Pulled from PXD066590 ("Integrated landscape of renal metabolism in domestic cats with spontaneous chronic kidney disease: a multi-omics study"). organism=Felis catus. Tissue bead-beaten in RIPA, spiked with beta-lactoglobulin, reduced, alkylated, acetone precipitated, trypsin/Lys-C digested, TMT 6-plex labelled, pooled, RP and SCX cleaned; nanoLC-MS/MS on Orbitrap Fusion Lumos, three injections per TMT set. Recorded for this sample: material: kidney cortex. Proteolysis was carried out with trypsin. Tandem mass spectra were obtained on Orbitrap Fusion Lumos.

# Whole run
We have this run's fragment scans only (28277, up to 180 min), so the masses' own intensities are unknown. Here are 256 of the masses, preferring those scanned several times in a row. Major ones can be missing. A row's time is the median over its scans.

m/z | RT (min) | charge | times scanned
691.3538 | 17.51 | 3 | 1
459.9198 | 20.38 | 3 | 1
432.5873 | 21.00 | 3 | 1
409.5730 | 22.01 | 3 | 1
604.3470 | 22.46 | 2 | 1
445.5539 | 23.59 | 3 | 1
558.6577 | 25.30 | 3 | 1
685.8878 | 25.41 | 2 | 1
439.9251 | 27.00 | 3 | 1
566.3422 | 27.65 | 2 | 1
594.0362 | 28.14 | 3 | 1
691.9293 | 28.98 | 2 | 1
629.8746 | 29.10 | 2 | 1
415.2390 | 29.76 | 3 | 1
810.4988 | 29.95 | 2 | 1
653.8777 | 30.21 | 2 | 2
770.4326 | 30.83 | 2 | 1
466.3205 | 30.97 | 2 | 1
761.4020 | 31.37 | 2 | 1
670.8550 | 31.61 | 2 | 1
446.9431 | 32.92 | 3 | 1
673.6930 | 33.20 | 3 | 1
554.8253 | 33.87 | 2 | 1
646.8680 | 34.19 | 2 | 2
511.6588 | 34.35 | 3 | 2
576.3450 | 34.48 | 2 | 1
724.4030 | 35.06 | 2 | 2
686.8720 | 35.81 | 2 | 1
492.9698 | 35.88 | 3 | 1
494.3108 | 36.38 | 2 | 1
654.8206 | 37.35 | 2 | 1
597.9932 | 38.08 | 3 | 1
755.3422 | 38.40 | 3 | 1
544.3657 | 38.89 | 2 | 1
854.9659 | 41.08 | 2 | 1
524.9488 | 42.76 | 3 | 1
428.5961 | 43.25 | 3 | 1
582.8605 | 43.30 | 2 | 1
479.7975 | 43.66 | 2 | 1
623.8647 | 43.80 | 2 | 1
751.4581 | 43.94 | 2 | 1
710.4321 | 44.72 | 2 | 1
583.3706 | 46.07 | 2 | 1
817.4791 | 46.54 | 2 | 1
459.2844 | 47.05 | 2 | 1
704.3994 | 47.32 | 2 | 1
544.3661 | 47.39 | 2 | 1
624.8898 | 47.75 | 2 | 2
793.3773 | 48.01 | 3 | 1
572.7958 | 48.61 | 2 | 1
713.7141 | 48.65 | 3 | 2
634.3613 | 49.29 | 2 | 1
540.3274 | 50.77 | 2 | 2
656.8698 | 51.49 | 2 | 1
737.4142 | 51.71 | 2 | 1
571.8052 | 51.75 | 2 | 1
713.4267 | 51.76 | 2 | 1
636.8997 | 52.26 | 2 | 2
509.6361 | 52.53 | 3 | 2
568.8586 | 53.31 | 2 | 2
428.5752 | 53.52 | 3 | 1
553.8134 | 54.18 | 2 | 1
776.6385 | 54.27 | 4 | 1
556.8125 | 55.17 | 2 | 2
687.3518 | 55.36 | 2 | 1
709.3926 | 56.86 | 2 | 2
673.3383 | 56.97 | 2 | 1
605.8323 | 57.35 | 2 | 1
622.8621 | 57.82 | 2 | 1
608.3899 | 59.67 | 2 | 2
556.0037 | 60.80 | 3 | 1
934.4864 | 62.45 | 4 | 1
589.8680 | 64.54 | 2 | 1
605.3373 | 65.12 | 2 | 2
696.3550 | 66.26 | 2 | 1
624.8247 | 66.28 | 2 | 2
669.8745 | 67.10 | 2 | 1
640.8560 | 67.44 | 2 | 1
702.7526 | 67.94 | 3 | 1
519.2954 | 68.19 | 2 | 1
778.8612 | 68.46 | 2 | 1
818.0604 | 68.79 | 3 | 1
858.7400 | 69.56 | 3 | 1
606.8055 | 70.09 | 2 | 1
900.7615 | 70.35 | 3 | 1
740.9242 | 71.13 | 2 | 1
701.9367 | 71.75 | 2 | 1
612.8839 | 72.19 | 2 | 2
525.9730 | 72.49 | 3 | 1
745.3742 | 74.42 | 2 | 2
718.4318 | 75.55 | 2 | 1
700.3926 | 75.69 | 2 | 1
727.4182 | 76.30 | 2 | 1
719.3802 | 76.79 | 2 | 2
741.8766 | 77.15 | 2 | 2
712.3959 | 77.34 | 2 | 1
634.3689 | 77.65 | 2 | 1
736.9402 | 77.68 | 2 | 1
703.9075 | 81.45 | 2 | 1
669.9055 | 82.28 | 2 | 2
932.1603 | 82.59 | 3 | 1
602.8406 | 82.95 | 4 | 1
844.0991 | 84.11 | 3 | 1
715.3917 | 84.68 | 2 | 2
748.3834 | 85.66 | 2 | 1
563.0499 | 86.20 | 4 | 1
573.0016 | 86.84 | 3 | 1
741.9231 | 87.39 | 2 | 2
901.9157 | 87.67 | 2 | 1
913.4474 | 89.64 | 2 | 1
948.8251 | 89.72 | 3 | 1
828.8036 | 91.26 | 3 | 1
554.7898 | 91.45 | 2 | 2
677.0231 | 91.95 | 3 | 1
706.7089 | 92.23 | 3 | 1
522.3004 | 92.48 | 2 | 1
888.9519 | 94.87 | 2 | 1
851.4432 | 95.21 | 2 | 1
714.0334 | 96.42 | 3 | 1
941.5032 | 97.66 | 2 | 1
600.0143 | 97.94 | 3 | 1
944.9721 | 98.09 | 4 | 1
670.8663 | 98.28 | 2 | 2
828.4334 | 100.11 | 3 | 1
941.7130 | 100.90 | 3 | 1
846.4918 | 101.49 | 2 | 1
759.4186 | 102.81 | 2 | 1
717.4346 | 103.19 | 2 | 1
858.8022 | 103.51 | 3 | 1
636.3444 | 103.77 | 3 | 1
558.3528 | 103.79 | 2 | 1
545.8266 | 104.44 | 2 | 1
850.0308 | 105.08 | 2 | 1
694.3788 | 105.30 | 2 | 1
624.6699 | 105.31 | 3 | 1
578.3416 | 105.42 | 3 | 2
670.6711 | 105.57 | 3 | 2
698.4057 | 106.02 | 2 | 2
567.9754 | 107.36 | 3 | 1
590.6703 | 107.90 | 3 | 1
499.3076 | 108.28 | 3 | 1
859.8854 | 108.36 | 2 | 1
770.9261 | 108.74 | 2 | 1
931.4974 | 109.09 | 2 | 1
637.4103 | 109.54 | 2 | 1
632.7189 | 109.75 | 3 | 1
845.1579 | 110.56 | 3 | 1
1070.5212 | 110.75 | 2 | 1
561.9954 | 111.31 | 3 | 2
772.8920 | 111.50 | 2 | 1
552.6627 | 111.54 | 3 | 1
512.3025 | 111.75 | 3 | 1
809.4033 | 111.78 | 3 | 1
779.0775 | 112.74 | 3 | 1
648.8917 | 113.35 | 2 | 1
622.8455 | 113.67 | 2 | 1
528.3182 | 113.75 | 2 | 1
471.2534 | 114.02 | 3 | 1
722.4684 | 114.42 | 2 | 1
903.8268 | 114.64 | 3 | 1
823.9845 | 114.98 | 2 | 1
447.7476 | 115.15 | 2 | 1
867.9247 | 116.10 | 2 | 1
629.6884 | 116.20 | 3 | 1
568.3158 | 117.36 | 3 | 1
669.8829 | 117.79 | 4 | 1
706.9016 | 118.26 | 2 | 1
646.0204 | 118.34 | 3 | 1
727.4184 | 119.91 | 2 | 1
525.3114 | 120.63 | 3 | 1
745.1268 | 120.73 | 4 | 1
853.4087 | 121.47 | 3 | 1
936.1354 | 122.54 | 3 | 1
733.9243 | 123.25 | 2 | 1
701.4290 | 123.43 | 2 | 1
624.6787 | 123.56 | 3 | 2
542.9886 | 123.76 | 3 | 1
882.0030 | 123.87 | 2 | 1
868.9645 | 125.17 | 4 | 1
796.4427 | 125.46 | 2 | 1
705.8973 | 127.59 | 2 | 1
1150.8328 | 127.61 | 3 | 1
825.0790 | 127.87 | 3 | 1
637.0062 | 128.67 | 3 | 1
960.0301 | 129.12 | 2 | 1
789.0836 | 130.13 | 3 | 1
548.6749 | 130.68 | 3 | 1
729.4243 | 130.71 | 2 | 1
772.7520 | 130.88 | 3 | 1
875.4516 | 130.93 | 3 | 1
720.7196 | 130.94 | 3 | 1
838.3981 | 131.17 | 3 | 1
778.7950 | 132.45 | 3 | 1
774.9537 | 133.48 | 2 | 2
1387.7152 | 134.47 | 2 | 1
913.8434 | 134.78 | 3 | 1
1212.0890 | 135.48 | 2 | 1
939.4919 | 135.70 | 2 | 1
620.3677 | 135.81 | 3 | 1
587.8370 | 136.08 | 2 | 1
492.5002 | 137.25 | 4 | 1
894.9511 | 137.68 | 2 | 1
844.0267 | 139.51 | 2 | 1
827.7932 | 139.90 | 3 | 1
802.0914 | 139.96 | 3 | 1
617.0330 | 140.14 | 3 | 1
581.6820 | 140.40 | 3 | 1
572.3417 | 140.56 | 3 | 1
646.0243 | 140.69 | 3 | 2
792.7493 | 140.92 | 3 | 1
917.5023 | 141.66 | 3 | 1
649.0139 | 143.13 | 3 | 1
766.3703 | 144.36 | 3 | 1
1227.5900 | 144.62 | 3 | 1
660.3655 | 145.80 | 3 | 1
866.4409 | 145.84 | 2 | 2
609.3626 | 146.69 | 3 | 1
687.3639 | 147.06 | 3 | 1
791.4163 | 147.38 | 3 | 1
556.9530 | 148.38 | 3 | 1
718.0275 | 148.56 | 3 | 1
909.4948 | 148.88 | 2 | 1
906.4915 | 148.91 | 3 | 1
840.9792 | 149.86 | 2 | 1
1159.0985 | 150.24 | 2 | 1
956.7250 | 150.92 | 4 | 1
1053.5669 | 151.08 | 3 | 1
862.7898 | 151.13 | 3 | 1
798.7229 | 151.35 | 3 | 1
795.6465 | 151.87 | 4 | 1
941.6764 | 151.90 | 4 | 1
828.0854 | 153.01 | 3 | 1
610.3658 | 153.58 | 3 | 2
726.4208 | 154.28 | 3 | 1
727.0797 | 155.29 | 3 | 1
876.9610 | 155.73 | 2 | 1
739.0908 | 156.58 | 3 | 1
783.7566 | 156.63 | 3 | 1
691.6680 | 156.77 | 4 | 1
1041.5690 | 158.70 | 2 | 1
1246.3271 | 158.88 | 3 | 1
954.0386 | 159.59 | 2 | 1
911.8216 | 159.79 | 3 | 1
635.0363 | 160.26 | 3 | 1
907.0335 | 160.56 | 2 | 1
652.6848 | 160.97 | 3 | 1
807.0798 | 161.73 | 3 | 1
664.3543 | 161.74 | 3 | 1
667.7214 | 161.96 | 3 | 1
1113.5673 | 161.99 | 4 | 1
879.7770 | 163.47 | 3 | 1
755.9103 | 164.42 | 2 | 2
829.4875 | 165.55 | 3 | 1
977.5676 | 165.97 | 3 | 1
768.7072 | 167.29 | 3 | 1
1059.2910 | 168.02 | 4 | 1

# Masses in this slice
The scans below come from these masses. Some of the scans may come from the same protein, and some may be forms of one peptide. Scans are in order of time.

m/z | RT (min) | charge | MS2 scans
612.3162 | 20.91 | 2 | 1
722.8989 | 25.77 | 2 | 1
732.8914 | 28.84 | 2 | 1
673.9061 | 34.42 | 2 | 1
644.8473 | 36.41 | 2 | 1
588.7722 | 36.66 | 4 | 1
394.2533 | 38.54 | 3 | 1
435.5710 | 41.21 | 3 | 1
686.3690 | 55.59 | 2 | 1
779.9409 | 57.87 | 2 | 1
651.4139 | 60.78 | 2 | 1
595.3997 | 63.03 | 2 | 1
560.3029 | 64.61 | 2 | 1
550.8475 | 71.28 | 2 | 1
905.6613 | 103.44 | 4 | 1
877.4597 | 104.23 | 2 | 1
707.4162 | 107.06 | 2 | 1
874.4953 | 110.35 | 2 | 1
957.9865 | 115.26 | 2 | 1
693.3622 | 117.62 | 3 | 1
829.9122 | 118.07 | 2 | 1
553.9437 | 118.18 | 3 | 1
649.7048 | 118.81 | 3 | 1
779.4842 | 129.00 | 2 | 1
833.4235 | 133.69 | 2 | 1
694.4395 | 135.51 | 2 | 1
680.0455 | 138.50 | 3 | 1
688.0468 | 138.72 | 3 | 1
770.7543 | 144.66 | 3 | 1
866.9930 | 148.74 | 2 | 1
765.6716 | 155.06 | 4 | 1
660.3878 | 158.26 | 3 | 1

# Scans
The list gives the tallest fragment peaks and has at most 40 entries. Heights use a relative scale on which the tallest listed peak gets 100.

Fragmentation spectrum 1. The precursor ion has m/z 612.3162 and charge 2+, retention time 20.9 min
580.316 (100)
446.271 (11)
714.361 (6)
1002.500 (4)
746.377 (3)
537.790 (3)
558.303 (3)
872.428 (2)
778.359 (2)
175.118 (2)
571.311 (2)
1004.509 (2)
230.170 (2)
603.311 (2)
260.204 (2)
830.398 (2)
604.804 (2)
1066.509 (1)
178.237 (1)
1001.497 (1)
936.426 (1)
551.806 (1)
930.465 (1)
Matched peaks: 175.118: y1 | 230.170: cleaved tag | 446.271: y4 | 580.316: parent-CH4SO++ | 603.311: parent-H2O++ | 714.361: b5-CH4SO | 778.359: b5 | 872.428: b7-CH4SO | 936.426: b7
Peptide matches:
* [TMT6plex]-GTM[Oxidation]QDGTIR [0.90]
From: alcohol dehydrogenase (ADH1C, A0ABI7ZWV5)

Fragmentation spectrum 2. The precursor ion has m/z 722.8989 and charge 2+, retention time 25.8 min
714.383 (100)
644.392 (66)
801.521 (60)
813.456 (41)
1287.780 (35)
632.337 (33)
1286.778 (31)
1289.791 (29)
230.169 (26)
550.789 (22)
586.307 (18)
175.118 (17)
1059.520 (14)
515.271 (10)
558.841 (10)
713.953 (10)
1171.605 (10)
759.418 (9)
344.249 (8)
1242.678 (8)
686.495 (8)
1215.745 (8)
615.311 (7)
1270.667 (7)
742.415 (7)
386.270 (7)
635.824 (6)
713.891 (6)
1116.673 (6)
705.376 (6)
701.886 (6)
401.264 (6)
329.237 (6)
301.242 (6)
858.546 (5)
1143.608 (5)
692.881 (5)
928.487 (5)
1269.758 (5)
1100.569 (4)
Matched peaks: 175.118: y1 | 230.169: cleaved tag | 386.270: b1 | 515.271: b8++ | 550.789: b9++ | 586.307: b10++ | 615.311: b3-NH3 | 632.337: b3 | 713.891: parent-H2O++ | 714.383: parent-NH3++ | 742.415: y8 | 813.456: y9 | 928.487: y10 | 1059.520: y11 | 1100.569: b9 | 1143.608: a10 | 1171.605: b10 | 1242.678: a11 | 1270.667: b11
Peptide matches:
* [TMT6plex]-RMDAPASAAAVR [0.99]
From: NADP-dependent oxidoreductase domain-containing protein (A0ABI7ZPU9)

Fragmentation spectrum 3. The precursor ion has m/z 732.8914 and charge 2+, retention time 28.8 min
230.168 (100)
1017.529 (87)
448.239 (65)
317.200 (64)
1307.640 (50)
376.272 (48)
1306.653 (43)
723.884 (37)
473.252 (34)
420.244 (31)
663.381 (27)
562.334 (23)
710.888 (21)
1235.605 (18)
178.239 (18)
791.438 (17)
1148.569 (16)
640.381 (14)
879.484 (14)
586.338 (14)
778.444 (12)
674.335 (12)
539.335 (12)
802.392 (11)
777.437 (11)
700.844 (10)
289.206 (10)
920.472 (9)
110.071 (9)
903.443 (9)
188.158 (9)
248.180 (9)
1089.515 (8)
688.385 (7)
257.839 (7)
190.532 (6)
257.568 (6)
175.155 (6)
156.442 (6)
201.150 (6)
Matched peaks: 230.168: cleaved tag | 289.206: a1 | 317.200: b1 | 376.272: y1 | 420.244: a2 | 448.239: b2 | 562.334: y3 | 663.381: y4 | 674.335: b4 | 723.884: parent-H2O++ | 791.438: y5 | 802.392: b5 | 903.443: b6 | 920.472: y6 | 1017.529: y7 | 1089.515: b8 | 1148.569: y8
Peptide matches:
* [TMT6plex]-SMPEQTGEK[TMT6plex] [0.99]
From: Large ribosomal subunit protein eL30 (RPL30, A0ABI7ZKL1)

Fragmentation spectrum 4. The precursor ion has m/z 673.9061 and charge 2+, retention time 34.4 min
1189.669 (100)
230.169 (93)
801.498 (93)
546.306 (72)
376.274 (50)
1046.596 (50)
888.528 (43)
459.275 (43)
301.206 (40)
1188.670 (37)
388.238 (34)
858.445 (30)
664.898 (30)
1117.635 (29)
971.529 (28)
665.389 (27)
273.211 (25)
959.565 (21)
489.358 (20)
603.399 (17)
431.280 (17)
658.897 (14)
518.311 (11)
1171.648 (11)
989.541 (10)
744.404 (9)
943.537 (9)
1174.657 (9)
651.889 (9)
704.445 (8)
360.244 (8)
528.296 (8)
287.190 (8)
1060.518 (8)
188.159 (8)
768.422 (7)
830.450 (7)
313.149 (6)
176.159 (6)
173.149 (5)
Matched peaks: 230.169: cleaved tag | 273.211: a1 | 301.206: b1 | 313.149: PTN internal | 360.244: a2 | 376.274: y1 | 388.238: b2 | 431.280: a3 | 459.275: b3 | 489.358: y2 | 518.311: a4 | 528.296: b4-H2O | 546.306: b4 | 603.399: y3 | 664.898: parent-H2O++ | 665.389: parent-NH3++ | 704.445: y4 | 744.404: b6 | 801.498: y5 | 830.450: a7 | 858.445: b7 | 888.528: y6 | 943.537: a8 | 959.565: y7 | 971.529: b8 | 1046.596: y8
Peptide matches:
* [TMT6plex]-ASASPTNLK[TMT6plex] [0.99]
From: Citrate synthase (CS, A0ABI7ZYG6)

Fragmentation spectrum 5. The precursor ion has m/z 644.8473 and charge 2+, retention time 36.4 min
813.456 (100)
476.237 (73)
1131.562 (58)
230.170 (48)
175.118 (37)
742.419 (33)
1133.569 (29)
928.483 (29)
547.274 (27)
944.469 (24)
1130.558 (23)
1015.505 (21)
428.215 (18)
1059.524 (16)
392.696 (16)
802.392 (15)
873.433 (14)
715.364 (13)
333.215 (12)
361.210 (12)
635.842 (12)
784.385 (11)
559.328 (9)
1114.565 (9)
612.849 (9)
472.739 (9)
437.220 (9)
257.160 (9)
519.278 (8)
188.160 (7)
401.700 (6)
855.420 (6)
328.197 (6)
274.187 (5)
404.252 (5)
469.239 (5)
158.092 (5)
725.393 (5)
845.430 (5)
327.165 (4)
Relative to scan 2, this peptide measures about 156.10 Da lighter. The peaks in common include scan 2's y1, y8, y9 and y10. Moved by the same mass: scan 2's b3 to 476.237 (b2 here), b9 to 944.469 (b8 here), b10 to 1015.505 (b9 here), b11 to 1114.565 (b10 here).
Matched peaks: 158.092: y1-NH3 | 175.118: y1 | 230.170: cleaved tag | 257.160: y2-NH3 | 274.187: y2 | 327.165: APAS internal | 328.197: y3-NH3 | 333.215: a1 | 361.210: b1 | 469.239: PASAAA internal | 476.237: b2 | 519.278: a3 | 547.274: b3 | 635.842: parent-H2O++ | 715.364: b5 | 725.393: y8-NH3 | 742.419: y8 | 784.385: b6-H2O | 802.392: b6 | 813.456: y9 | 855.420: b7-H2O | 873.433: b7 | 928.483: y10 | 944.469: b8 | 1015.505: b9 | 1114.565: b10
Peptide matches:
* [TMT6plex]-MDAPASAAAVR [0.99]
From: NADP-dependent oxidoreductase domain-containing protein (A0ABI7ZPU9)

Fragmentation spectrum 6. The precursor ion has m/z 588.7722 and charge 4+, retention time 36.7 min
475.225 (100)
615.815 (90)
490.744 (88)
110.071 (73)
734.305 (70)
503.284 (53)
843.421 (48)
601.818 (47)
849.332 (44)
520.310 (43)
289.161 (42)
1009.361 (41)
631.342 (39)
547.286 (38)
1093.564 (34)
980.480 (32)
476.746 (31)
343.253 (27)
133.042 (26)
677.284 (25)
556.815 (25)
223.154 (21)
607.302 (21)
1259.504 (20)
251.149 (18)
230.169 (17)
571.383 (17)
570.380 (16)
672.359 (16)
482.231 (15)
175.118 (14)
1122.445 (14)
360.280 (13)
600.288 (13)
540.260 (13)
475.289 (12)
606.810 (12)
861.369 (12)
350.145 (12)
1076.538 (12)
Matched peaks: 110.071: imm(H) | 133.042: imm(C(cam)) | 175.118: y1 | 223.154: HI-CO internal | 230.169: cleaved tag | 251.149: HI internal | 289.161: y2 | 343.253: b1 | 350.145: PDH internal | 475.225: y4 | 475.289: a2 | 482.231: b6-NH3++ | 490.744: b6++ | 503.284: b2 | 540.260: b11+++ | 547.286: b7++ | 600.288: PDHIH internal | 606.810: b8-H2O++ | 607.302: b8-NH3++ | 615.815: b8++ | 631.342: b3 | 672.359: b9++ | 677.284: y6 | 734.305: y7 | 843.421: b5 | 849.332: y8 | 861.369: y15++ | 980.480: b6 | 1009.361: y9 | 1076.538: b7-NH3 | 1093.564: b7 | 1122.445: y10 | 1259.504: y11
Peptide matches:
* [TMT6plex]-LC[Carbamidomethyl]QPDHIHIC[Carbamidomethyl]DGSDGENR [0.99]
From: Phosphoenolpyruvate carboxykinase, cytosolic [GTP] (PCK1, A0ABI7WKA3)

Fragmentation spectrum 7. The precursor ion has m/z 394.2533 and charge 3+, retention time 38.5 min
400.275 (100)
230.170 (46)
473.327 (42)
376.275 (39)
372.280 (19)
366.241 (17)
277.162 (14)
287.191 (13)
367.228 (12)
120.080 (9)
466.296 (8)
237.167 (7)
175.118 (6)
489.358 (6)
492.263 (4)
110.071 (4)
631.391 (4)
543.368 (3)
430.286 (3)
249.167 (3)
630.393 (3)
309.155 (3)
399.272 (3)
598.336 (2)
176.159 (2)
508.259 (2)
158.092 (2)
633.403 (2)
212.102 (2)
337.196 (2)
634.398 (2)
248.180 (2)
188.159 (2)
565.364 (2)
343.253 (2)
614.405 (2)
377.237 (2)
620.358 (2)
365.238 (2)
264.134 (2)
Matched peaks: 212.102: PN internal | 230.170: cleaved tag | 237.167: y2++ | 287.191: b1 | 309.155: PPN internal | 372.280: a2 | 376.275: y1 | 400.275: b2 | 473.327: y2
Peptide matches:
* [TMT6plex]-GLPPNPK[TMT6plex] [0.80]
From: NADH dehydrogenase [ubiquinone] flavoprotein 3, mitochondrial (NDUFV3, A0ABI7ZLT0), if the peptide is right

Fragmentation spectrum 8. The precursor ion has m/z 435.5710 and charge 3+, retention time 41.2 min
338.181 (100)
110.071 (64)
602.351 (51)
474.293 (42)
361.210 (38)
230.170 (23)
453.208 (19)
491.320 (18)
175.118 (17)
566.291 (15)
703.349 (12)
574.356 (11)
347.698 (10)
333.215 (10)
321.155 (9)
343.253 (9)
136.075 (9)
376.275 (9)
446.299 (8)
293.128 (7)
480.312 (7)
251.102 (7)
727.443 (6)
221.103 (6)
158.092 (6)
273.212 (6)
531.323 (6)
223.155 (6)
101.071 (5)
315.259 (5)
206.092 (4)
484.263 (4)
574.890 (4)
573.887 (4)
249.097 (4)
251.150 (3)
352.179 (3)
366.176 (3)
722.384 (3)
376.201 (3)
Matched peaks: 101.071: imm(Q) | 110.071: imm(H) | 136.075: imm(Y) | 158.092: y1-NH3 | 175.118: y1 | 223.155: HI-CO internal | 230.170: cleaved tag | 251.150: HI internal | 321.155: y2-NH3 | 333.215: a1 | 338.181: y2 | 352.179: y5++ | 361.210: b1 | 366.176: HID internal | 446.299: a2 | 453.208: y3 | 474.293: b2 | 484.263: b6++ | 566.291: y4 | 574.356: a3 | 602.351: b3 | 703.349: y5 | 722.384: b4-NH3
Peptide matches:
* [TMT6plex]-MLQHIDYR [0.99]
From: Small nuclear ribonucleoprotein-associated protein (SNRPB, A0ABI7YX08)

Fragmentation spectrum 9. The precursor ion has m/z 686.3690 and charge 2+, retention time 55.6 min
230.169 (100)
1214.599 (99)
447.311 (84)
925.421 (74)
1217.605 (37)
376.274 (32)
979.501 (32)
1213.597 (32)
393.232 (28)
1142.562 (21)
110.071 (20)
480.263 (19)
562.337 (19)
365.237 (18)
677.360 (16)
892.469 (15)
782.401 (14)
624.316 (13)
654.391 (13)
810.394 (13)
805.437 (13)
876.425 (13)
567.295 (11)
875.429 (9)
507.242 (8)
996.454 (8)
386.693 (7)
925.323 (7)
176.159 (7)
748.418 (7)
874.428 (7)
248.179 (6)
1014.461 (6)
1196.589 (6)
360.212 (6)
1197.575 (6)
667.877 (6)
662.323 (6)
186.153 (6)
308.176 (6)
Matched peaks: 230.169: cleaved tag | 365.237: a1 | 376.274: y1 | 393.232: b1 | 447.311: y2 | 480.263: b2 | 562.337: y3 | 567.295: b3 | 624.316: b4 | 677.360: parent-H2O++ | 748.418: y4 | 782.401: a5 | 805.437: y5 | 810.394: b5 | 892.469: y6 | 925.421: b6 | 979.501: y7 | 996.454: b7
Peptide matches:
* [TMT6plex]-YSSGWDAK[TMT6plex] [0.99]
From: Retinol dehydrogenase 16 (RDH16, A0ABI7Y505)

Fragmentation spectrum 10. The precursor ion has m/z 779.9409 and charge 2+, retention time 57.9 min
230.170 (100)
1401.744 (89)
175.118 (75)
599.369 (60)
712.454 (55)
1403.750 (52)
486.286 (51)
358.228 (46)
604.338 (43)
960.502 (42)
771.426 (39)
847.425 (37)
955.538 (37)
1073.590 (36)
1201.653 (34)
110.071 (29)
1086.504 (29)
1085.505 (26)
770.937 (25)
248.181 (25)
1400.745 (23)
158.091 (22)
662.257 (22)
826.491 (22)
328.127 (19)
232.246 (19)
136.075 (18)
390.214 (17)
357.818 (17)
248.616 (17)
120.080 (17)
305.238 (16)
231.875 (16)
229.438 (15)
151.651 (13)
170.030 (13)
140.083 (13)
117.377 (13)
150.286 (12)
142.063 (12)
Matched peaks: 158.091: y1-NH3 | 175.118: y1 | 230.170: cleaved tag | 358.228: b1 | 486.286: b2 | 599.369: b3 | 604.338: y5 | 712.454: b4 | 770.937: parent-H2O++ | 771.426: parent-NH3++ | 826.491: b5 | 847.425: y7 | 955.538: b6 | 960.502: y8 | 1073.590: y9 | 1201.653: y10
Peptide matches:
* [TMT6plex]-QQLINETSQIR [0.99]
From: Coiled-coil domain containing 90B (CCDC90B, A0ABI7ZD83)

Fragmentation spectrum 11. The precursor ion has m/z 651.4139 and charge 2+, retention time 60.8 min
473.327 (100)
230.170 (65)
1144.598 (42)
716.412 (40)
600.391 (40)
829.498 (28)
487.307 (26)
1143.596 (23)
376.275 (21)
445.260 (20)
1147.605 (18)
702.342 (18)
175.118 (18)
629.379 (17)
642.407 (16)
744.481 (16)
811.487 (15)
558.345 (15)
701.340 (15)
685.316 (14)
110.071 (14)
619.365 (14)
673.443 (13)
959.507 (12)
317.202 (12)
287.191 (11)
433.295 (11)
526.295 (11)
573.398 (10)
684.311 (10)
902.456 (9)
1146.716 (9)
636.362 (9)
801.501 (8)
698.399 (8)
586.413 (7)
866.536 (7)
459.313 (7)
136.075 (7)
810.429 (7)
Matched peaks: 230.170: cleaved tag | 317.202: b1 | 376.275: y1 | 445.260: b2 | 473.327: y2 | 558.345: b3 | 586.413: y3 | 629.379: b4 | 642.407: parent-H2O++ | 673.443: y4 | 698.399: b5-H2O | 716.412: b5 | 744.481: y5 | 801.501: a6 | 811.487: b6-H2O | 829.498: b6
Peptide matches:
* [TMT6plex]-SQLASIPK[TMT6plex] [0.99]
From: Myosin VIIB (MYO7B, A0ABI7YG53)

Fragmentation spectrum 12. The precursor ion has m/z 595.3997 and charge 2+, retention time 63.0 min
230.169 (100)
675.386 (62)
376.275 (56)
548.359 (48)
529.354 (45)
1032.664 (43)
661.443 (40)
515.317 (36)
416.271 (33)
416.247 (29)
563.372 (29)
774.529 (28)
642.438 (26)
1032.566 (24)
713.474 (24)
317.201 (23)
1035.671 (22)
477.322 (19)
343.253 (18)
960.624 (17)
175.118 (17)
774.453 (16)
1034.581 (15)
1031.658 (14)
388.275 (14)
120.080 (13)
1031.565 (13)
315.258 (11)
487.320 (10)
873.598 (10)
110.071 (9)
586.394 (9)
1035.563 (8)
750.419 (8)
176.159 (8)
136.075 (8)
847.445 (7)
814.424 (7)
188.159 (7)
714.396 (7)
Matched peaks: 230.169: cleaved tag | 317.201: b1 | 376.275: y1 | 388.275: a2 | 416.271: b2 | 477.322: y2 | 529.354: b3 | 548.359: y3 | 586.394: parent-H2O++ | 642.438: b4 | 661.443: y4 | 713.474: b5 | 774.529: y5 | 873.598: y6
Peptide matches:
* [TMT6plex]-SVIIATK[TMT6plex] [0.99]
From: LPS responsive beige-like anchor protein (LRBA, A0ABI7YHW0)

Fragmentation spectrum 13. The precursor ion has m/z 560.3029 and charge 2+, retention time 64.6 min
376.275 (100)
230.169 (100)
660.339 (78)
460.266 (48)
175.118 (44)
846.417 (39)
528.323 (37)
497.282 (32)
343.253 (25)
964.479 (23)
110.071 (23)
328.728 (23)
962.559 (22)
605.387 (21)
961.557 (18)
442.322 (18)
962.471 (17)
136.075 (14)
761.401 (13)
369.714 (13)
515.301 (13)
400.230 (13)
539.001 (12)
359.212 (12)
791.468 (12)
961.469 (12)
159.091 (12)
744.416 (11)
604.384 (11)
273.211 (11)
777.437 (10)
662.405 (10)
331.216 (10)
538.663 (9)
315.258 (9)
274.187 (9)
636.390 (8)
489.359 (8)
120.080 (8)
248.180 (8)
Matched peaks: 159.091: imm(W) | 175.118: y1 | 230.169: cleaved tag | 274.187: y2 | 331.216: a1 | 359.212: b1 | 460.266: y3 | 660.339: b4 | 846.417: b5
Peptide matches:
* [TMT6plex]-EVSDWVR [0.95]
From: Myosin VIIB (MYO7B, A0ABI7YG53)

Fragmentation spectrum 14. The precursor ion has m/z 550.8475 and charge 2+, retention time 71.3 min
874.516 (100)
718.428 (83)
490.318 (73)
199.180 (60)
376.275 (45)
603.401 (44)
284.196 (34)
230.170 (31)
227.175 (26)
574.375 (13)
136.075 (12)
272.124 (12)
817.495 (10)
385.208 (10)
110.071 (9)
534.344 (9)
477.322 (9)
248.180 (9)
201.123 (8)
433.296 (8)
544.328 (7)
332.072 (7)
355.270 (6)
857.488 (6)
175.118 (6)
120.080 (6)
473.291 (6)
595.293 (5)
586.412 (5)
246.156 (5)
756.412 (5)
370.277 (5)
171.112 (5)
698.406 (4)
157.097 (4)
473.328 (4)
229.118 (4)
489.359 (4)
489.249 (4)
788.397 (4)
Matched peaks: 157.097: GV internal | 171.112: IG internal | 199.180: a2 | 201.123: DI-CO internal | 227.175: b2 | 229.118: DI internal | 230.170: cleaved tag | 272.124: GVD internal | 284.196: b3 | 376.275: y1 | 385.208: IGVD internal | 473.291: y2-NH3 | 490.318: y2 | 603.401: y3 | 718.428: y4 | 817.495: y5 | 857.488: y6-NH3 | 874.516: y6
Peptide matches:
* IIGVDINK[TMT6plex] [0.99]
From: alcohol dehydrogenase (ADH1C, A0ABI7ZWV5)

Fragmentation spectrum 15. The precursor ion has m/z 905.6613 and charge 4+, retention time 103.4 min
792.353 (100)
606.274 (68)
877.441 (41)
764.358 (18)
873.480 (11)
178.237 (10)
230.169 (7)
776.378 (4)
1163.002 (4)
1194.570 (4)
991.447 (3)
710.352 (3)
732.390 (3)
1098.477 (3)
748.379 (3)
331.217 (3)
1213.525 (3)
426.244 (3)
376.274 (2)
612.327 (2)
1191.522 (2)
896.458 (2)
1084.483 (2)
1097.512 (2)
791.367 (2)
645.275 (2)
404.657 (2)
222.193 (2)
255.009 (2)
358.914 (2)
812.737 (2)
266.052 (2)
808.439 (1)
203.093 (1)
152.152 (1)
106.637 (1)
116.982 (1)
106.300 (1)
Matched peaks: 230.169: cleaved tag | 426.244: y4 | 612.327: y5 | 710.352: b4 | 1097.512: y9 | 1098.477: b17++ | 1163.002: b18++ | 1194.570: y10 | 1213.525: b19++
Peptide matches:
* [TMT6plex]-YTTDAC[Carbamidomethyl]ELPEREEGEGEETPNFSHWGPPR [0.90]
From: PATJ crumbs cell polarity complex component (PATJ, A0ABI7ZVG1)

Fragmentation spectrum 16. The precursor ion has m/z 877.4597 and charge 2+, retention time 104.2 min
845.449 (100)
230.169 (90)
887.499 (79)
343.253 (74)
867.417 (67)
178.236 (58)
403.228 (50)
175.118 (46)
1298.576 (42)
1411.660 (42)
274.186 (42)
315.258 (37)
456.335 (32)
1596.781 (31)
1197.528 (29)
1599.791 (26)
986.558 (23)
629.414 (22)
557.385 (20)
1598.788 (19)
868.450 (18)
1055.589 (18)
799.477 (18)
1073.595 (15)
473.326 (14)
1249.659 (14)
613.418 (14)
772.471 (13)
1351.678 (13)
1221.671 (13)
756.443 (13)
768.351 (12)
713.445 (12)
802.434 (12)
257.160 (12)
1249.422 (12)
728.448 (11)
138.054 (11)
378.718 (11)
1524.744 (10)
Matched peaks: 175.118: y1 | 230.169: cleaved tag | 257.160: y2-NH3 | 274.186: y2 | 315.258: a1 | 343.253: b1 | 403.228: y3 | 456.335: b2 | 557.385: b3 | 768.351: y6 | 772.471: b5 | 867.417: y7 | 868.450: parent-H2O++ | 887.499: b6 | 986.558: b7 | 1055.589: b8-H2O | 1073.595: b8 | 1197.528: y10 | 1298.576: y11 | 1351.678: b10 | 1411.660: y12
Peptide matches:
* [TMT6plex]-LLTSQDVSYDEVR [0.99]
From: Spectrin beta chain (SPTB, A0ABI8ABE0)

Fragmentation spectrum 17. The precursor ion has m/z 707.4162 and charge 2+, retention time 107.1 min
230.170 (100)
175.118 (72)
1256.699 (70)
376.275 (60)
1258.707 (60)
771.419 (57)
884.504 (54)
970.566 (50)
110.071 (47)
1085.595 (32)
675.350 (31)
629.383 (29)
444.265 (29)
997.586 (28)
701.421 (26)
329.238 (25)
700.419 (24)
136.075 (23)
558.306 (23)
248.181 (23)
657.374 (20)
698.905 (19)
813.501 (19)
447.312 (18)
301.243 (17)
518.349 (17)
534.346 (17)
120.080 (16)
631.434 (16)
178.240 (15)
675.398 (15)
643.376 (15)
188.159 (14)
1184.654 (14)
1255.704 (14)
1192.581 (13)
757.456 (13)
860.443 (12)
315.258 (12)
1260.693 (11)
Matched peaks: 175.118: y1 | 230.170: cleaved tag | 301.243: a1 | 329.238: b1 | 444.265: b2 | 558.306: b3 | 629.383: a4 | 657.374: b4 | 698.905: parent-NH3++ | 757.456: y6 | 771.419: b5 | 884.504: b6 | 970.566: y8 | 997.586: b7 | 1085.595: y9
Peptide matches:
* [TMT6plex]-VDNVNIIIER [0.99]
From: Spectrin beta chain (SPTB, A0ABI8ABE0)

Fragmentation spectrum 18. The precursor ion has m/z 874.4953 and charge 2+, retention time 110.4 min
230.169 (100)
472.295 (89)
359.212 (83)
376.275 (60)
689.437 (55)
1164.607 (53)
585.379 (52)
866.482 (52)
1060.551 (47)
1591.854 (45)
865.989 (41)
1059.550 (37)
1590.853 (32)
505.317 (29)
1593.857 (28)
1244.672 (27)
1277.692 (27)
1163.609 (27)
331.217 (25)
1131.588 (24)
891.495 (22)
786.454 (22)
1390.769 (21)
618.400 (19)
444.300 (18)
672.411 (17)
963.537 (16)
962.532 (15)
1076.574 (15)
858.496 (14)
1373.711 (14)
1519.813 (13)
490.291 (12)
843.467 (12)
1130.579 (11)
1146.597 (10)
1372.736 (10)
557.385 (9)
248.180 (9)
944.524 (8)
Matched peaks: 230.169: cleaved tag | 331.217: a1 | 359.212: b1 | 376.275: y1 | 444.300: a2 | 472.295: b2 | 505.317: y2 | 557.385: a3 | 585.379: b3 | 618.400: y3 | 672.411: b4 | 689.437: y4 | 786.454: b5 | 891.495: y6 | 944.524: b7 | 962.532: y7 | 963.537: y7 13C | 1059.550: b8 | 1060.551: b8 13C | 1076.574: y8 | 1130.579: b9 | 1163.609: y9
Peptide matches:
* [TMT6plex]-ELISNASDALEK[TMT6plex] [0.99]
From: Histidine kinase/HSP90-like ATPase domain-containing protein (TRAP1, A0ABI7WSF0)

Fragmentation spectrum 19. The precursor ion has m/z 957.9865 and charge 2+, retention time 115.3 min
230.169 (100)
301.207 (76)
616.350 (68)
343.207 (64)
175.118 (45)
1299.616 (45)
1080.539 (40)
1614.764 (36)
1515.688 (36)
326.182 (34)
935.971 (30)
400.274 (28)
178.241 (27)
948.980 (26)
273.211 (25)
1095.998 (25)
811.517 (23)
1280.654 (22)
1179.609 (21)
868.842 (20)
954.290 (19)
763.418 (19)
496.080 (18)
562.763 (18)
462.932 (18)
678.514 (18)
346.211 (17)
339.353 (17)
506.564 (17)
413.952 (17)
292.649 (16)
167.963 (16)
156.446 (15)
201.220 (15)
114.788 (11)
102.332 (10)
Matched peaks: 175.118: y1 | 230.169: cleaved tag | 273.211: a1 | 301.207: b1 | 326.182: y3-NH3 | 343.207: y3 | 400.274: b2 | 616.350: b4 | 763.418: b5 | 948.980: parent-H2O++ | 1080.539: b8 | 1179.609: b9 | 1280.654: b10 | 1299.616: y11 | 1515.688: y13 | 1614.764: y14
Peptide matches:
* [TMT6plex]-AVTDFTSEVTYEPAR [0.99]
From: tryptophan--tRNA ligase (WARS2, A0ABI7Z8J9)

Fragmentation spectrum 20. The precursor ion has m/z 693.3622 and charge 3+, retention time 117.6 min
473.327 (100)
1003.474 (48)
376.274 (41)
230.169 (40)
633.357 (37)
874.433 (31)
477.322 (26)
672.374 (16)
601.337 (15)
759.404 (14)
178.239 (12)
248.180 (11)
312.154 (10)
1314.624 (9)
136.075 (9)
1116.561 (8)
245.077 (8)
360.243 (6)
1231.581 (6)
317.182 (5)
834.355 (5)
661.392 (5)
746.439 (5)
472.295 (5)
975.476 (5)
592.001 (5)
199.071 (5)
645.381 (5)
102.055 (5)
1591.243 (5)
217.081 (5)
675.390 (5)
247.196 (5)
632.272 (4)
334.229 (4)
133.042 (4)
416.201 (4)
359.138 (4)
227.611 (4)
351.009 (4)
Matched peaks: 102.055: imm(E) | 133.042: imm(C(cam)) | 199.071: DT-H2O internal | 217.081: DT internal | 230.169: cleaved tag | 245.077: DE internal | 317.182: y3++ | 376.274: y1 | 472.295: b2 | 473.327: y2 | 601.337: b3 | 633.357: y3 | 672.374: b4 | 746.439: y4 | 759.404: b5 | 874.433: b6 | 975.476: a7 | 1003.474: b7 | 1116.561: b8 | 1231.581: b9 | 1314.624: b10-H2O
Peptide matches:
* [TMT6plex]-ELEASDELDTIC[Carbamidomethyl]PK[TMT6plex] [0.99]
From: Thioredoxin domain-containing protein (GLRX3, A0ABI7X5S0)

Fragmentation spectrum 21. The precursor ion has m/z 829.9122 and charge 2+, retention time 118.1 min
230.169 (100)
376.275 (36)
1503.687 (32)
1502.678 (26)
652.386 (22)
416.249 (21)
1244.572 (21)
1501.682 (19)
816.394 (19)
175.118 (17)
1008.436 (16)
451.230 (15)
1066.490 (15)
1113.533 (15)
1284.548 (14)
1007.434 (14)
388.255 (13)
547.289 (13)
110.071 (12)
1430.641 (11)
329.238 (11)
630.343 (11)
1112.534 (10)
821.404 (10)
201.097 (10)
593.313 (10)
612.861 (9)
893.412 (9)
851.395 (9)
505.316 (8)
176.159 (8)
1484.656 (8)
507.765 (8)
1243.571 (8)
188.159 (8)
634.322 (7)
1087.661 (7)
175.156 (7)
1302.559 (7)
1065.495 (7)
Matched peaks: 230.169: cleaved tag | 376.275: y1 | 388.255: a1 | 416.249: b1 | 505.316: y2 | 547.289: b2 | 634.322: b3 | 652.386: y3 | 821.404: parent-NH3++ | 1007.434: b6 | 1008.436: b6 13C | 1112.534: y7 | 1243.571: y8
Peptide matches:
* [TMT6plex]-WMSEEDFEK[TMT6plex] [0.99]
From: Phosphoenolpyruvate carboxykinase, cytosolic [GTP] (PCK1, A0ABI7WKA3)

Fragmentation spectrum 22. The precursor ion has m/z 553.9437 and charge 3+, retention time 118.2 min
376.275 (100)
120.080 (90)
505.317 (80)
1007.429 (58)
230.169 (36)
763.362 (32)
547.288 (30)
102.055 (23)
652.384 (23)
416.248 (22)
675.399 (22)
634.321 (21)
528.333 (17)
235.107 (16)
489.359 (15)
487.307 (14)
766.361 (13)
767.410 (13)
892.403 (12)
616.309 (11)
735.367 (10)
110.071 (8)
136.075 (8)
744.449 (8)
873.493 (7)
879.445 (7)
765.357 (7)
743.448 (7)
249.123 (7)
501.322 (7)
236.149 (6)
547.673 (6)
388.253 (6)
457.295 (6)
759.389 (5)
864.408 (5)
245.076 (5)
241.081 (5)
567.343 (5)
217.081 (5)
Matched peaks: 102.055: imm(E) | 120.080: imm(F) | 217.081: SE internal | 230.169: cleaved tag | 245.076: ED internal | 376.275: y1 | 388.253: a1 | 416.248: b1 | 487.307: y2-H2O | 505.317: y2 | 547.288: b2 | 616.309: b3-H2O | 634.321: b3 | 652.384: y3 | 735.367: a4 | 763.362: b4 | 767.410: y4 | 864.408: a5 | 892.403: b5 | 1007.429: b6
Peptide matches:
* [TMT6plex]-WMSEEDFEK[TMT6plex] via the M+1 peak [0.99]
From: Phosphoenolpyruvate carboxykinase, cytosolic [GTP] (PCK1, A0ABI7WKA3)

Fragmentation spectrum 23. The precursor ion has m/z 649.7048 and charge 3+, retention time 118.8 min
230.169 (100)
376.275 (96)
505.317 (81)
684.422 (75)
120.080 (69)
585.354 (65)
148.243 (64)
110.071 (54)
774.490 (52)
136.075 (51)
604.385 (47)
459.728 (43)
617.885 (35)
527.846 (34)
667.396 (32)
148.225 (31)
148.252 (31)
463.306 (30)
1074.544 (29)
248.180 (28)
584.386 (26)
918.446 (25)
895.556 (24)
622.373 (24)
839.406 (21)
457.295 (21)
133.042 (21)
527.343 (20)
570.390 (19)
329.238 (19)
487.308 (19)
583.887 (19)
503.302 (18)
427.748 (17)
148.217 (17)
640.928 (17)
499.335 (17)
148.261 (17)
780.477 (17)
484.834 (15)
Matched peaks: 133.042: imm(C(cam)) | 230.169: cleaved tag | 376.275: y1 | 457.295: b2 | 487.308: y2-H2O | 505.317: y2 | 585.354: b3 | 604.385: y3 | 667.396: b4-NH3 | 684.422: b4 | 774.490: y5 | 1074.544: b7
Peptide matches:
* [TMT6plex]-NLQVC[Carbamidomethyl]TEVGLVEK[TMT6plex] [0.99]
From: LPS responsive beige-like anchor protein (LRBA, A0ABI7YHW0)

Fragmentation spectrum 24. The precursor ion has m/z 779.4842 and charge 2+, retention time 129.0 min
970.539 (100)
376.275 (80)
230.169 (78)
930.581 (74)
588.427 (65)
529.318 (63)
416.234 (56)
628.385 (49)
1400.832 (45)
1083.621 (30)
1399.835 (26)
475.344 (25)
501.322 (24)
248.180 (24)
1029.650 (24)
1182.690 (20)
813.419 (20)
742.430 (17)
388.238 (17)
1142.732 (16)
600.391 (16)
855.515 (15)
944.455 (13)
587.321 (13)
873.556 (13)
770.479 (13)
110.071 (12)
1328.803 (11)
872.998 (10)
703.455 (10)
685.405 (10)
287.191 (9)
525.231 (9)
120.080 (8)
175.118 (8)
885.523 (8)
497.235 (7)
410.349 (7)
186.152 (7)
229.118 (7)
Matched peaks: 229.118: LD internal | 230.169: cleaved tag | 287.191: b1 | 376.275: y1 | 388.238: a2 | 416.234: b2 | 475.344: y2 | 501.322: a3 | 529.318: b3 | 588.427: y3 | 600.391: a4 | 628.385: b4 | 685.405: b5 | 703.455: y4 | 742.430: b6 | 770.479: parent-H2O++ | 855.515: b7 | 873.556: y6 | 930.581: y7 | 970.539: b8 | 1029.650: y8 | 1083.621: b9 | 1142.732: y9 | 1182.690: b10
Peptide matches:
* [TMT6plex]-GELVGGLDIVK[TMT6plex] [0.99]
From: Thioredoxin domain-containing protein (GLRX3, A0ABI7X5S0)

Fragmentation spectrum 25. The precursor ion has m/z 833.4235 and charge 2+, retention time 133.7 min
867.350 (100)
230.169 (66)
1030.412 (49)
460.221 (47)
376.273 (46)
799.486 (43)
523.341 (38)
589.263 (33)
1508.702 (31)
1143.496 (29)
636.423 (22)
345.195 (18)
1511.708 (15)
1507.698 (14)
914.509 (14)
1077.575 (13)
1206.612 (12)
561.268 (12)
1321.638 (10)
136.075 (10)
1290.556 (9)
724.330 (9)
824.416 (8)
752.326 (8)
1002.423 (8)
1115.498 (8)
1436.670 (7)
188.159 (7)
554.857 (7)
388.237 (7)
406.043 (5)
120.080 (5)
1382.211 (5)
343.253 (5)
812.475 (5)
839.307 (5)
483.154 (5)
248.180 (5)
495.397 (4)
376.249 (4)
Matched peaks: 120.080: imm(F) | 136.075: imm(Y) | 230.169: cleaved tag | 345.195: b1 | 376.273: y1 | 460.221: b2 | 523.341: y2 | 561.268: a3 | 589.263: b3 | 636.423: y3 | 724.330: a4 | 752.326: b4 | 799.486: y4 | 824.416: parent-H2O++ | 867.350: b5 | 914.509: y5 | 1002.423: a6 | 1030.412: b6 | 1077.575: y6 | 1115.498: a7 | 1143.496: b7 | 1206.612: y7 | 1290.556: b8 | 1321.638: y8
Peptide matches:
* [TMT6plex]-DDEYDYLFK[TMT6plex] [0.99]
From: RAB11A, member RAS oncogene family (RAB11A, A0ABI7ZG67)

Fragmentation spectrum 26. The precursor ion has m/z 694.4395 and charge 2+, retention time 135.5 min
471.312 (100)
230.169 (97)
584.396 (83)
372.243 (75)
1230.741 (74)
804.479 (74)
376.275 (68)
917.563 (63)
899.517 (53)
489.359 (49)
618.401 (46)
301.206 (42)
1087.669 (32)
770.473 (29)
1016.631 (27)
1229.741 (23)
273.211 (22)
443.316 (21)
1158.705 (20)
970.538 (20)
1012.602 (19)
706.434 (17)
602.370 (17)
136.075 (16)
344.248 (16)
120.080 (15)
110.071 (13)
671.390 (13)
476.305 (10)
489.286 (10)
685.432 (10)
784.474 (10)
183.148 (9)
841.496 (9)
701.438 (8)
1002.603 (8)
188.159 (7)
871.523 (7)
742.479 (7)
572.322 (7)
Matched peaks: 230.169: cleaved tag | 273.211: a1 | 301.206: b1 | 344.248: a2 | 372.243: b2 | 376.275: y1 | 443.316: a3 | 471.312: b3 | 489.359: y2 | 584.396: b4 | 618.401: y3 | 685.432: parent-H2O++ | 742.479: a5 | 770.473: b5 | 804.479: y4 | 871.523: a6 | 899.517: b6 | 917.563: y5 | 1012.602: b7 | 1016.631: y6 | 1087.669: y7
Peptide matches:
* [TMT6plex]-AAVLWELK[TMT6plex] [0.99]
From: alcohol dehydrogenase (ADH1C, A0ABI7ZWV5)

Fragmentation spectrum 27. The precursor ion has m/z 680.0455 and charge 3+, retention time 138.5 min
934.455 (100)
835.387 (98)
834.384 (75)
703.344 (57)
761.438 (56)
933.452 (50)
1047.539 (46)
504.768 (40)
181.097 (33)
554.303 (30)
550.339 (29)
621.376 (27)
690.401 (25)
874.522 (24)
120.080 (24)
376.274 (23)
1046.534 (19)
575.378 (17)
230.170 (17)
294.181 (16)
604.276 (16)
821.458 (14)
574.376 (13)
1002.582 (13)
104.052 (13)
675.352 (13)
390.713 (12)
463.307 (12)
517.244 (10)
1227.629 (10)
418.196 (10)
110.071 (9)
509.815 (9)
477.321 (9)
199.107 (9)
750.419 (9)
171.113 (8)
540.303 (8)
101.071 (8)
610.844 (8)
Matched peaks: 101.071: imm(Q) | 120.080: imm(F) | 230.170: cleaved tag | 376.274: y1 | 463.307: y2 | 550.339: y3 | 621.376: y4 | 690.401: b4 | 750.419: y5 | 761.438: b5 | 821.458: y6 | 874.522: b6 | 1002.582: b7
Peptide matches:
* [TMT6plex]-AFLEALQSQAEASSK[TMT6plex] [0.99]
From: Histidine kinase/HSP90-like ATPase domain-containing protein (TRAP1, A0ABI7WSF0)

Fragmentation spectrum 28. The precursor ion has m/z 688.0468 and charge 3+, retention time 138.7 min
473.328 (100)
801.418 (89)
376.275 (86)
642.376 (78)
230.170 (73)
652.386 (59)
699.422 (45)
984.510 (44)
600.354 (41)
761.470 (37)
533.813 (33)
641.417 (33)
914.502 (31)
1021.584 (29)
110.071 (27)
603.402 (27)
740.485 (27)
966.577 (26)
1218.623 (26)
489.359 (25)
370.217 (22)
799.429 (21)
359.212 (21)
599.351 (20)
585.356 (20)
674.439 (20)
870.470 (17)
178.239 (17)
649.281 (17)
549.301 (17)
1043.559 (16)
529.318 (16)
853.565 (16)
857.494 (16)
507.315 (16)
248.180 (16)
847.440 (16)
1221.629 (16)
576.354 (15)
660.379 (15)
Matched peaks: 230.170: cleaved tag | 359.212: b1 | 376.275: y1 | 489.359: y2 | 603.402: y3 | 674.439: y4 | 761.470: y5 | 801.418: b5 | 914.502: b6
Peptide matches:
* [TMT6plex]-EEAELIQQMSANIK[TMT6plex] [0.99]
From: Transmembrane protein 120B (TMEM120B, A0ABI7Z250)

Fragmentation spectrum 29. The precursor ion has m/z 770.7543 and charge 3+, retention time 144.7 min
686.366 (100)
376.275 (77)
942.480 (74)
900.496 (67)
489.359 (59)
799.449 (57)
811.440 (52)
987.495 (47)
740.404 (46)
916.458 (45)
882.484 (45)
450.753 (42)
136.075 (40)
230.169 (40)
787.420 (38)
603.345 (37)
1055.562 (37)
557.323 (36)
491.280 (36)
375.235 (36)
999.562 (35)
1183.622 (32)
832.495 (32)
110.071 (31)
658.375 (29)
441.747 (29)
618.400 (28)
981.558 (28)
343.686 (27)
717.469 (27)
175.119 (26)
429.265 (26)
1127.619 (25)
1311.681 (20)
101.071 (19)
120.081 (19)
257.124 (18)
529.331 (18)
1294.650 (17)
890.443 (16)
Matched peaks: 101.071: imm(Q) | 110.071: imm(H) | 175.119: y1 | 230.169: cleaved tag | 257.124: QQ internal | 375.235: y3 | 429.265: b2 | 529.331: a3 | 557.323: b3 | 603.345: y5 | 658.375: a4 | 686.366: b4 | 740.404: y6 | 799.449: b5 | 811.440: y7 | 882.484: b6-H2O | 900.496: b6 | 942.480: y8 | 981.558: b7-H2O | 999.562: b7 | 1055.562: y9 | 1127.619: b8 | 1183.622: y10 | 1294.650: y11-NH3 | 1311.681: y11
Peptide matches:
* [TMT6plex]-AQQEITVQQLMAHLDSIR [0.99]
From: Coiled-coil domain containing 90B (CCDC90B, A0ABI7ZD83)

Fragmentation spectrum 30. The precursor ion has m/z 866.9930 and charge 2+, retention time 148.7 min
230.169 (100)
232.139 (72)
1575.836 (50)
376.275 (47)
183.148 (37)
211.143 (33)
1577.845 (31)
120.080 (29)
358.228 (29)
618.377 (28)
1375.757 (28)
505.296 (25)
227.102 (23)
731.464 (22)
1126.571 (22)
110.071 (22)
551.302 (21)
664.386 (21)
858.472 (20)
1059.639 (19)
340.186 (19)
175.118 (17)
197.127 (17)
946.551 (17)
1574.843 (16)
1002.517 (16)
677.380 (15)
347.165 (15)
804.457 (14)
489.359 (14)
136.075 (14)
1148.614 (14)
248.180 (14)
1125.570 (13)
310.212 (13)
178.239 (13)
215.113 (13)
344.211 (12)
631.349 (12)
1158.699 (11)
Matched peaks: 120.080: imm(F) | 175.118: y1 | 215.113: y2-NH3 | 230.169: cleaved tag | 232.139: y2 | 347.165: y3 | 358.228: b1 | 505.296: b2 | 618.377: b3 | 731.464: b4 | 858.472: parent-NH3++ | 946.551: b6 | 1002.517: y9 | 1059.639: b7 | 1158.699: b8 | 1375.757: y12
Peptide matches:
* [TMT6plex]-QFLLTNLVEVDGR [0.99]
From: sn-1-specific diacylglycerol lipase ABHD11 (ABHD11, A0ABI8A0M6)

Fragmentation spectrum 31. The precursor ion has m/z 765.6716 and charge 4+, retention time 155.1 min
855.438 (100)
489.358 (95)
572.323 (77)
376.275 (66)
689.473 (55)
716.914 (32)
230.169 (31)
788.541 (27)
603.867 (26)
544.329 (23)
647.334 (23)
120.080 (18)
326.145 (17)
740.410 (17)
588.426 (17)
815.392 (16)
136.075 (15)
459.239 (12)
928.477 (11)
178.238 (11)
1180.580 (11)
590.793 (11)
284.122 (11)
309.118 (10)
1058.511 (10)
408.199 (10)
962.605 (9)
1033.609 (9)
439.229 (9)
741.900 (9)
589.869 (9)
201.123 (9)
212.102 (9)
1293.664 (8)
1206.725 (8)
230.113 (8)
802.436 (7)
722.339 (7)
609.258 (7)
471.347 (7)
Matched peaks: 136.075: imm(Y) | 201.123: LS internal | 212.102: PN internal | 230.113: TGA internal | 230.169: cleaved tag | 284.122: PAD internal | 326.145: PNN internal | 376.275: y1 | 439.229: PNNI internal | 459.239: b3 | 471.347: y2-H2O | 489.358: y2 | 544.329: a4 | 572.323: b4 | 588.426: y3 | 609.258: PADPNN internal | 689.473: y4 | 740.410: b6 | 788.541: y5 | 855.438: b7 | 1180.580: b10 | 1293.664: b11
Peptide matches:
* [TMT6plex]-DGGIPADPNNIYLSTGASDAIVTVLK[TMT6plex] [0.90]
From: alanine transaminase (GPT, A0ABI7VSH9)

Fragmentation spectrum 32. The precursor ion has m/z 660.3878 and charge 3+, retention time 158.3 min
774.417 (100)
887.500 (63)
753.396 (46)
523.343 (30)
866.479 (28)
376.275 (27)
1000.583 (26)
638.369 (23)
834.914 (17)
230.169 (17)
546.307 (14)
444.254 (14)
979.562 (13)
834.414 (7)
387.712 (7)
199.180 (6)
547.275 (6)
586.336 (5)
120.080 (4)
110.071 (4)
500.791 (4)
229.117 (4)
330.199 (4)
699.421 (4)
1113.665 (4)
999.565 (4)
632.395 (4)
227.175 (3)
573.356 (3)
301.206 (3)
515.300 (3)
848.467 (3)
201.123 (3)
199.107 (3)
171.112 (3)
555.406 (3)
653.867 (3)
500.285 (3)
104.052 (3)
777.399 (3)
Matched peaks: 120.080: imm(F) | 171.112: GI internal | 199.180: LL-CO internal | 201.123: ID-CO internal | 227.175: LL internal | 229.117: ID internal | 230.169: cleaved tag | 301.206: b1 | 376.275: y1 | 523.343: y2 | 546.307: b4 | 638.369: y3 | 753.396: y4 | 774.417: b6 | 848.467: y5-H2O | 866.479: y5 | 887.500: b7 | 979.562: y6 | 1000.583: b8 | 1113.665: b9
Peptide matches:
* [TMT6plex]-ASTGIDLLLLDDFK[TMT6plex] [0.99]
From: Calcium uniporter protein (MCU, A0ABI7YJR0)

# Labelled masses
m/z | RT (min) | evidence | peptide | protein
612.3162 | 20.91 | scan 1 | [TMT6plex]-GTM[Oxidation]QDGTIR | ADH1C
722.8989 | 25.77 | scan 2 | [TMT6plex]-RMDAPASAAAVR | NADP-dependent oxidoreductase domain-containing protein (A0ABI7ZPU9)
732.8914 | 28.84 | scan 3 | [TMT6plex]-SMPEQTGEK[TMT6plex] | RPL30
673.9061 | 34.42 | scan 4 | [TMT6plex]-ASASPTNLK[TMT6plex] | Citrate synthase (A0ABI7ZYG6)
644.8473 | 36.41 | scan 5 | [TMT6plex]-MDAPASAAAVR | NADP-dependent oxidoreductase domain-containing protein (A0ABI7ZPU9)
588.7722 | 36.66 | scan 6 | [TMT6plex]-LC[Carbamidomethyl]QPDHIHIC[Carbamidomethyl]DGSDGENR | PCK1
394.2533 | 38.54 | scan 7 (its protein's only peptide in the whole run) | [TMT6plex]-GLPPNPK[TMT6plex] (uncertain) | NDUFV3, if the peptide is right (rests on one peptide)
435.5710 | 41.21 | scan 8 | [TMT6plex]-MLQHIDYR | SNRPB
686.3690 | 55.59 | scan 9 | [TMT6plex]-YSSGWDAK[TMT6plex] | RDH16
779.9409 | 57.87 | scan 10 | [TMT6plex]-QQLINETSQIR | CCDC90B
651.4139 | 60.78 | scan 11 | [TMT6plex]-SQLASIPK[TMT6plex] | MYO7B
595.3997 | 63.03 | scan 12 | [TMT6plex]-SVIIATK[TMT6plex] | LRBA
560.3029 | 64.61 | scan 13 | [TMT6plex]-EVSDWVR | MYO7B
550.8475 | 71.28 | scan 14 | IIGVDINK[TMT6plex] | ADH1C
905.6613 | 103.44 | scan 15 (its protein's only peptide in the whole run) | [TMT6plex]-YTTDAC[Carbamidomethyl]ELPEREEGEGEETPNFSHWGPPR | PATJ (rests on one peptide)
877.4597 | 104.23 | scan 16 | [TMT6plex]-LLTSQDVSYDEVR | SPTB
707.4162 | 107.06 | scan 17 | [TMT6plex]-VDNVNIIIER | SPTB
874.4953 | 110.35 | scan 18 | [TMT6plex]-ELISNASDALEK[TMT6plex] | TRAP1
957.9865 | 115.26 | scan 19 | [TMT6plex]-AVTDFTSEVTYEPAR | WARS2
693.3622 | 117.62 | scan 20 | [TMT6plex]-ELEASDELDTIC[Carbamidomethyl]PK[TMT6plex] | GLRX3
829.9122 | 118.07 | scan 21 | [TMT6plex]-WMSEEDFEK[TMT6plex] | PCK1
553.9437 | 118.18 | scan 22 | [TMT6plex]-WMSEEDFEK[TMT6plex] via the M+1 peak | PCK1
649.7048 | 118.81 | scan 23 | [TMT6plex]-NLQVC[Carbamidomethyl]TEVGLVEK[TMT6plex] | LRBA
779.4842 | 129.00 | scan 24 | [TMT6plex]-GELVGGLDIVK[TMT6plex] | GLRX3
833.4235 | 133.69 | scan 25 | [TMT6plex]-DDEYDYLFK[TMT6plex] | RAB11A
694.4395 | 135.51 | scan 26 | [TMT6plex]-AAVLWELK[TMT6plex] | ADH1C
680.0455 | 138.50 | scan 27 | [TMT6plex]-AFLEALQSQAEASSK[TMT6plex] | TRAP1
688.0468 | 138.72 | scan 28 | [TMT6plex]-EEAELIQQMSANIK[TMT6plex] | TMEM120B
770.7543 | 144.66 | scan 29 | [TMT6plex]-AQQEITVQQLMAHLDSIR | CCDC90B
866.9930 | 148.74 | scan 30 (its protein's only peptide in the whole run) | [TMT6plex]-QFLLTNLVEVDGR | ABHD11 (rests on one peptide)
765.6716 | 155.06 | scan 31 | [TMT6plex]-DGGIPADPNNIYLSTGASDAIVTVLK[TMT6plex] | GPT
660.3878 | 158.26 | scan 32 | [TMT6plex]-ASTGIDLLLLDDFK[TMT6plex] | MCU

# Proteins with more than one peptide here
- Scans 1, 14 and 26: 3 peptides of alcohol dehydrogenase (ADH1C, A0ABI7ZWV5). These scans cover residues 12-19, 122-130 and 220-227 of its 375 residues.
- Scans 2 and 5: 2 peptides of NADP-dependent oxidoreductase domain-containing protein (A0ABI7ZPU9). These scans cover residues 24-35 of its 333 residues.
- Scans 6, 21 and 22: 2 peptides of Phosphoenolpyruvate carboxykinase, cytosolic [GTP] (PCK1, A0ABI7WKA3). These scans cover residues 37-54 and 116-124 of its 622 residues.
- Scans 10 and 29: 2 peptides of Coiled-coil domain containing 90B (CCDC90B, A0ABI7ZD83). These scans cover residues 106-123 and 153-163 of its 290 residues.
- Scans 11 and 13: 2 peptides of Myosin VIIB (MYO7B, A0ABI7YG53). These scans cover residues 1866-1872 and 1949-1956 of its 2115 residues.
- Scans 12 and 23: 2 peptides of LPS responsive beige-like anchor protein (LRBA, A0ABI7YHW0). These scans cover residues 123-135 and 1727-1733 of its 2871 residues.
- Scans 16 and 17: 2 peptides of Spectrin beta chain (SPTB, A0ABI8ABE0). These scans cover residues 1294-1306 and 1747-1756 of its 2326 residues.
- Scans 18 and 27: 2 peptides of Histidine kinase/HSP90-like ATPase domain-containing protein (TRAP1, A0ABI7WSF0). These scans cover residues 129-140 and 196-210 of its 718 residues.
- Scans 20 and 24: 2 peptides of Thioredoxin domain-containing protein (GLRX3, A0ABI7X5S0). These scans cover residues 217-230 and 308-318 of its 403 residues.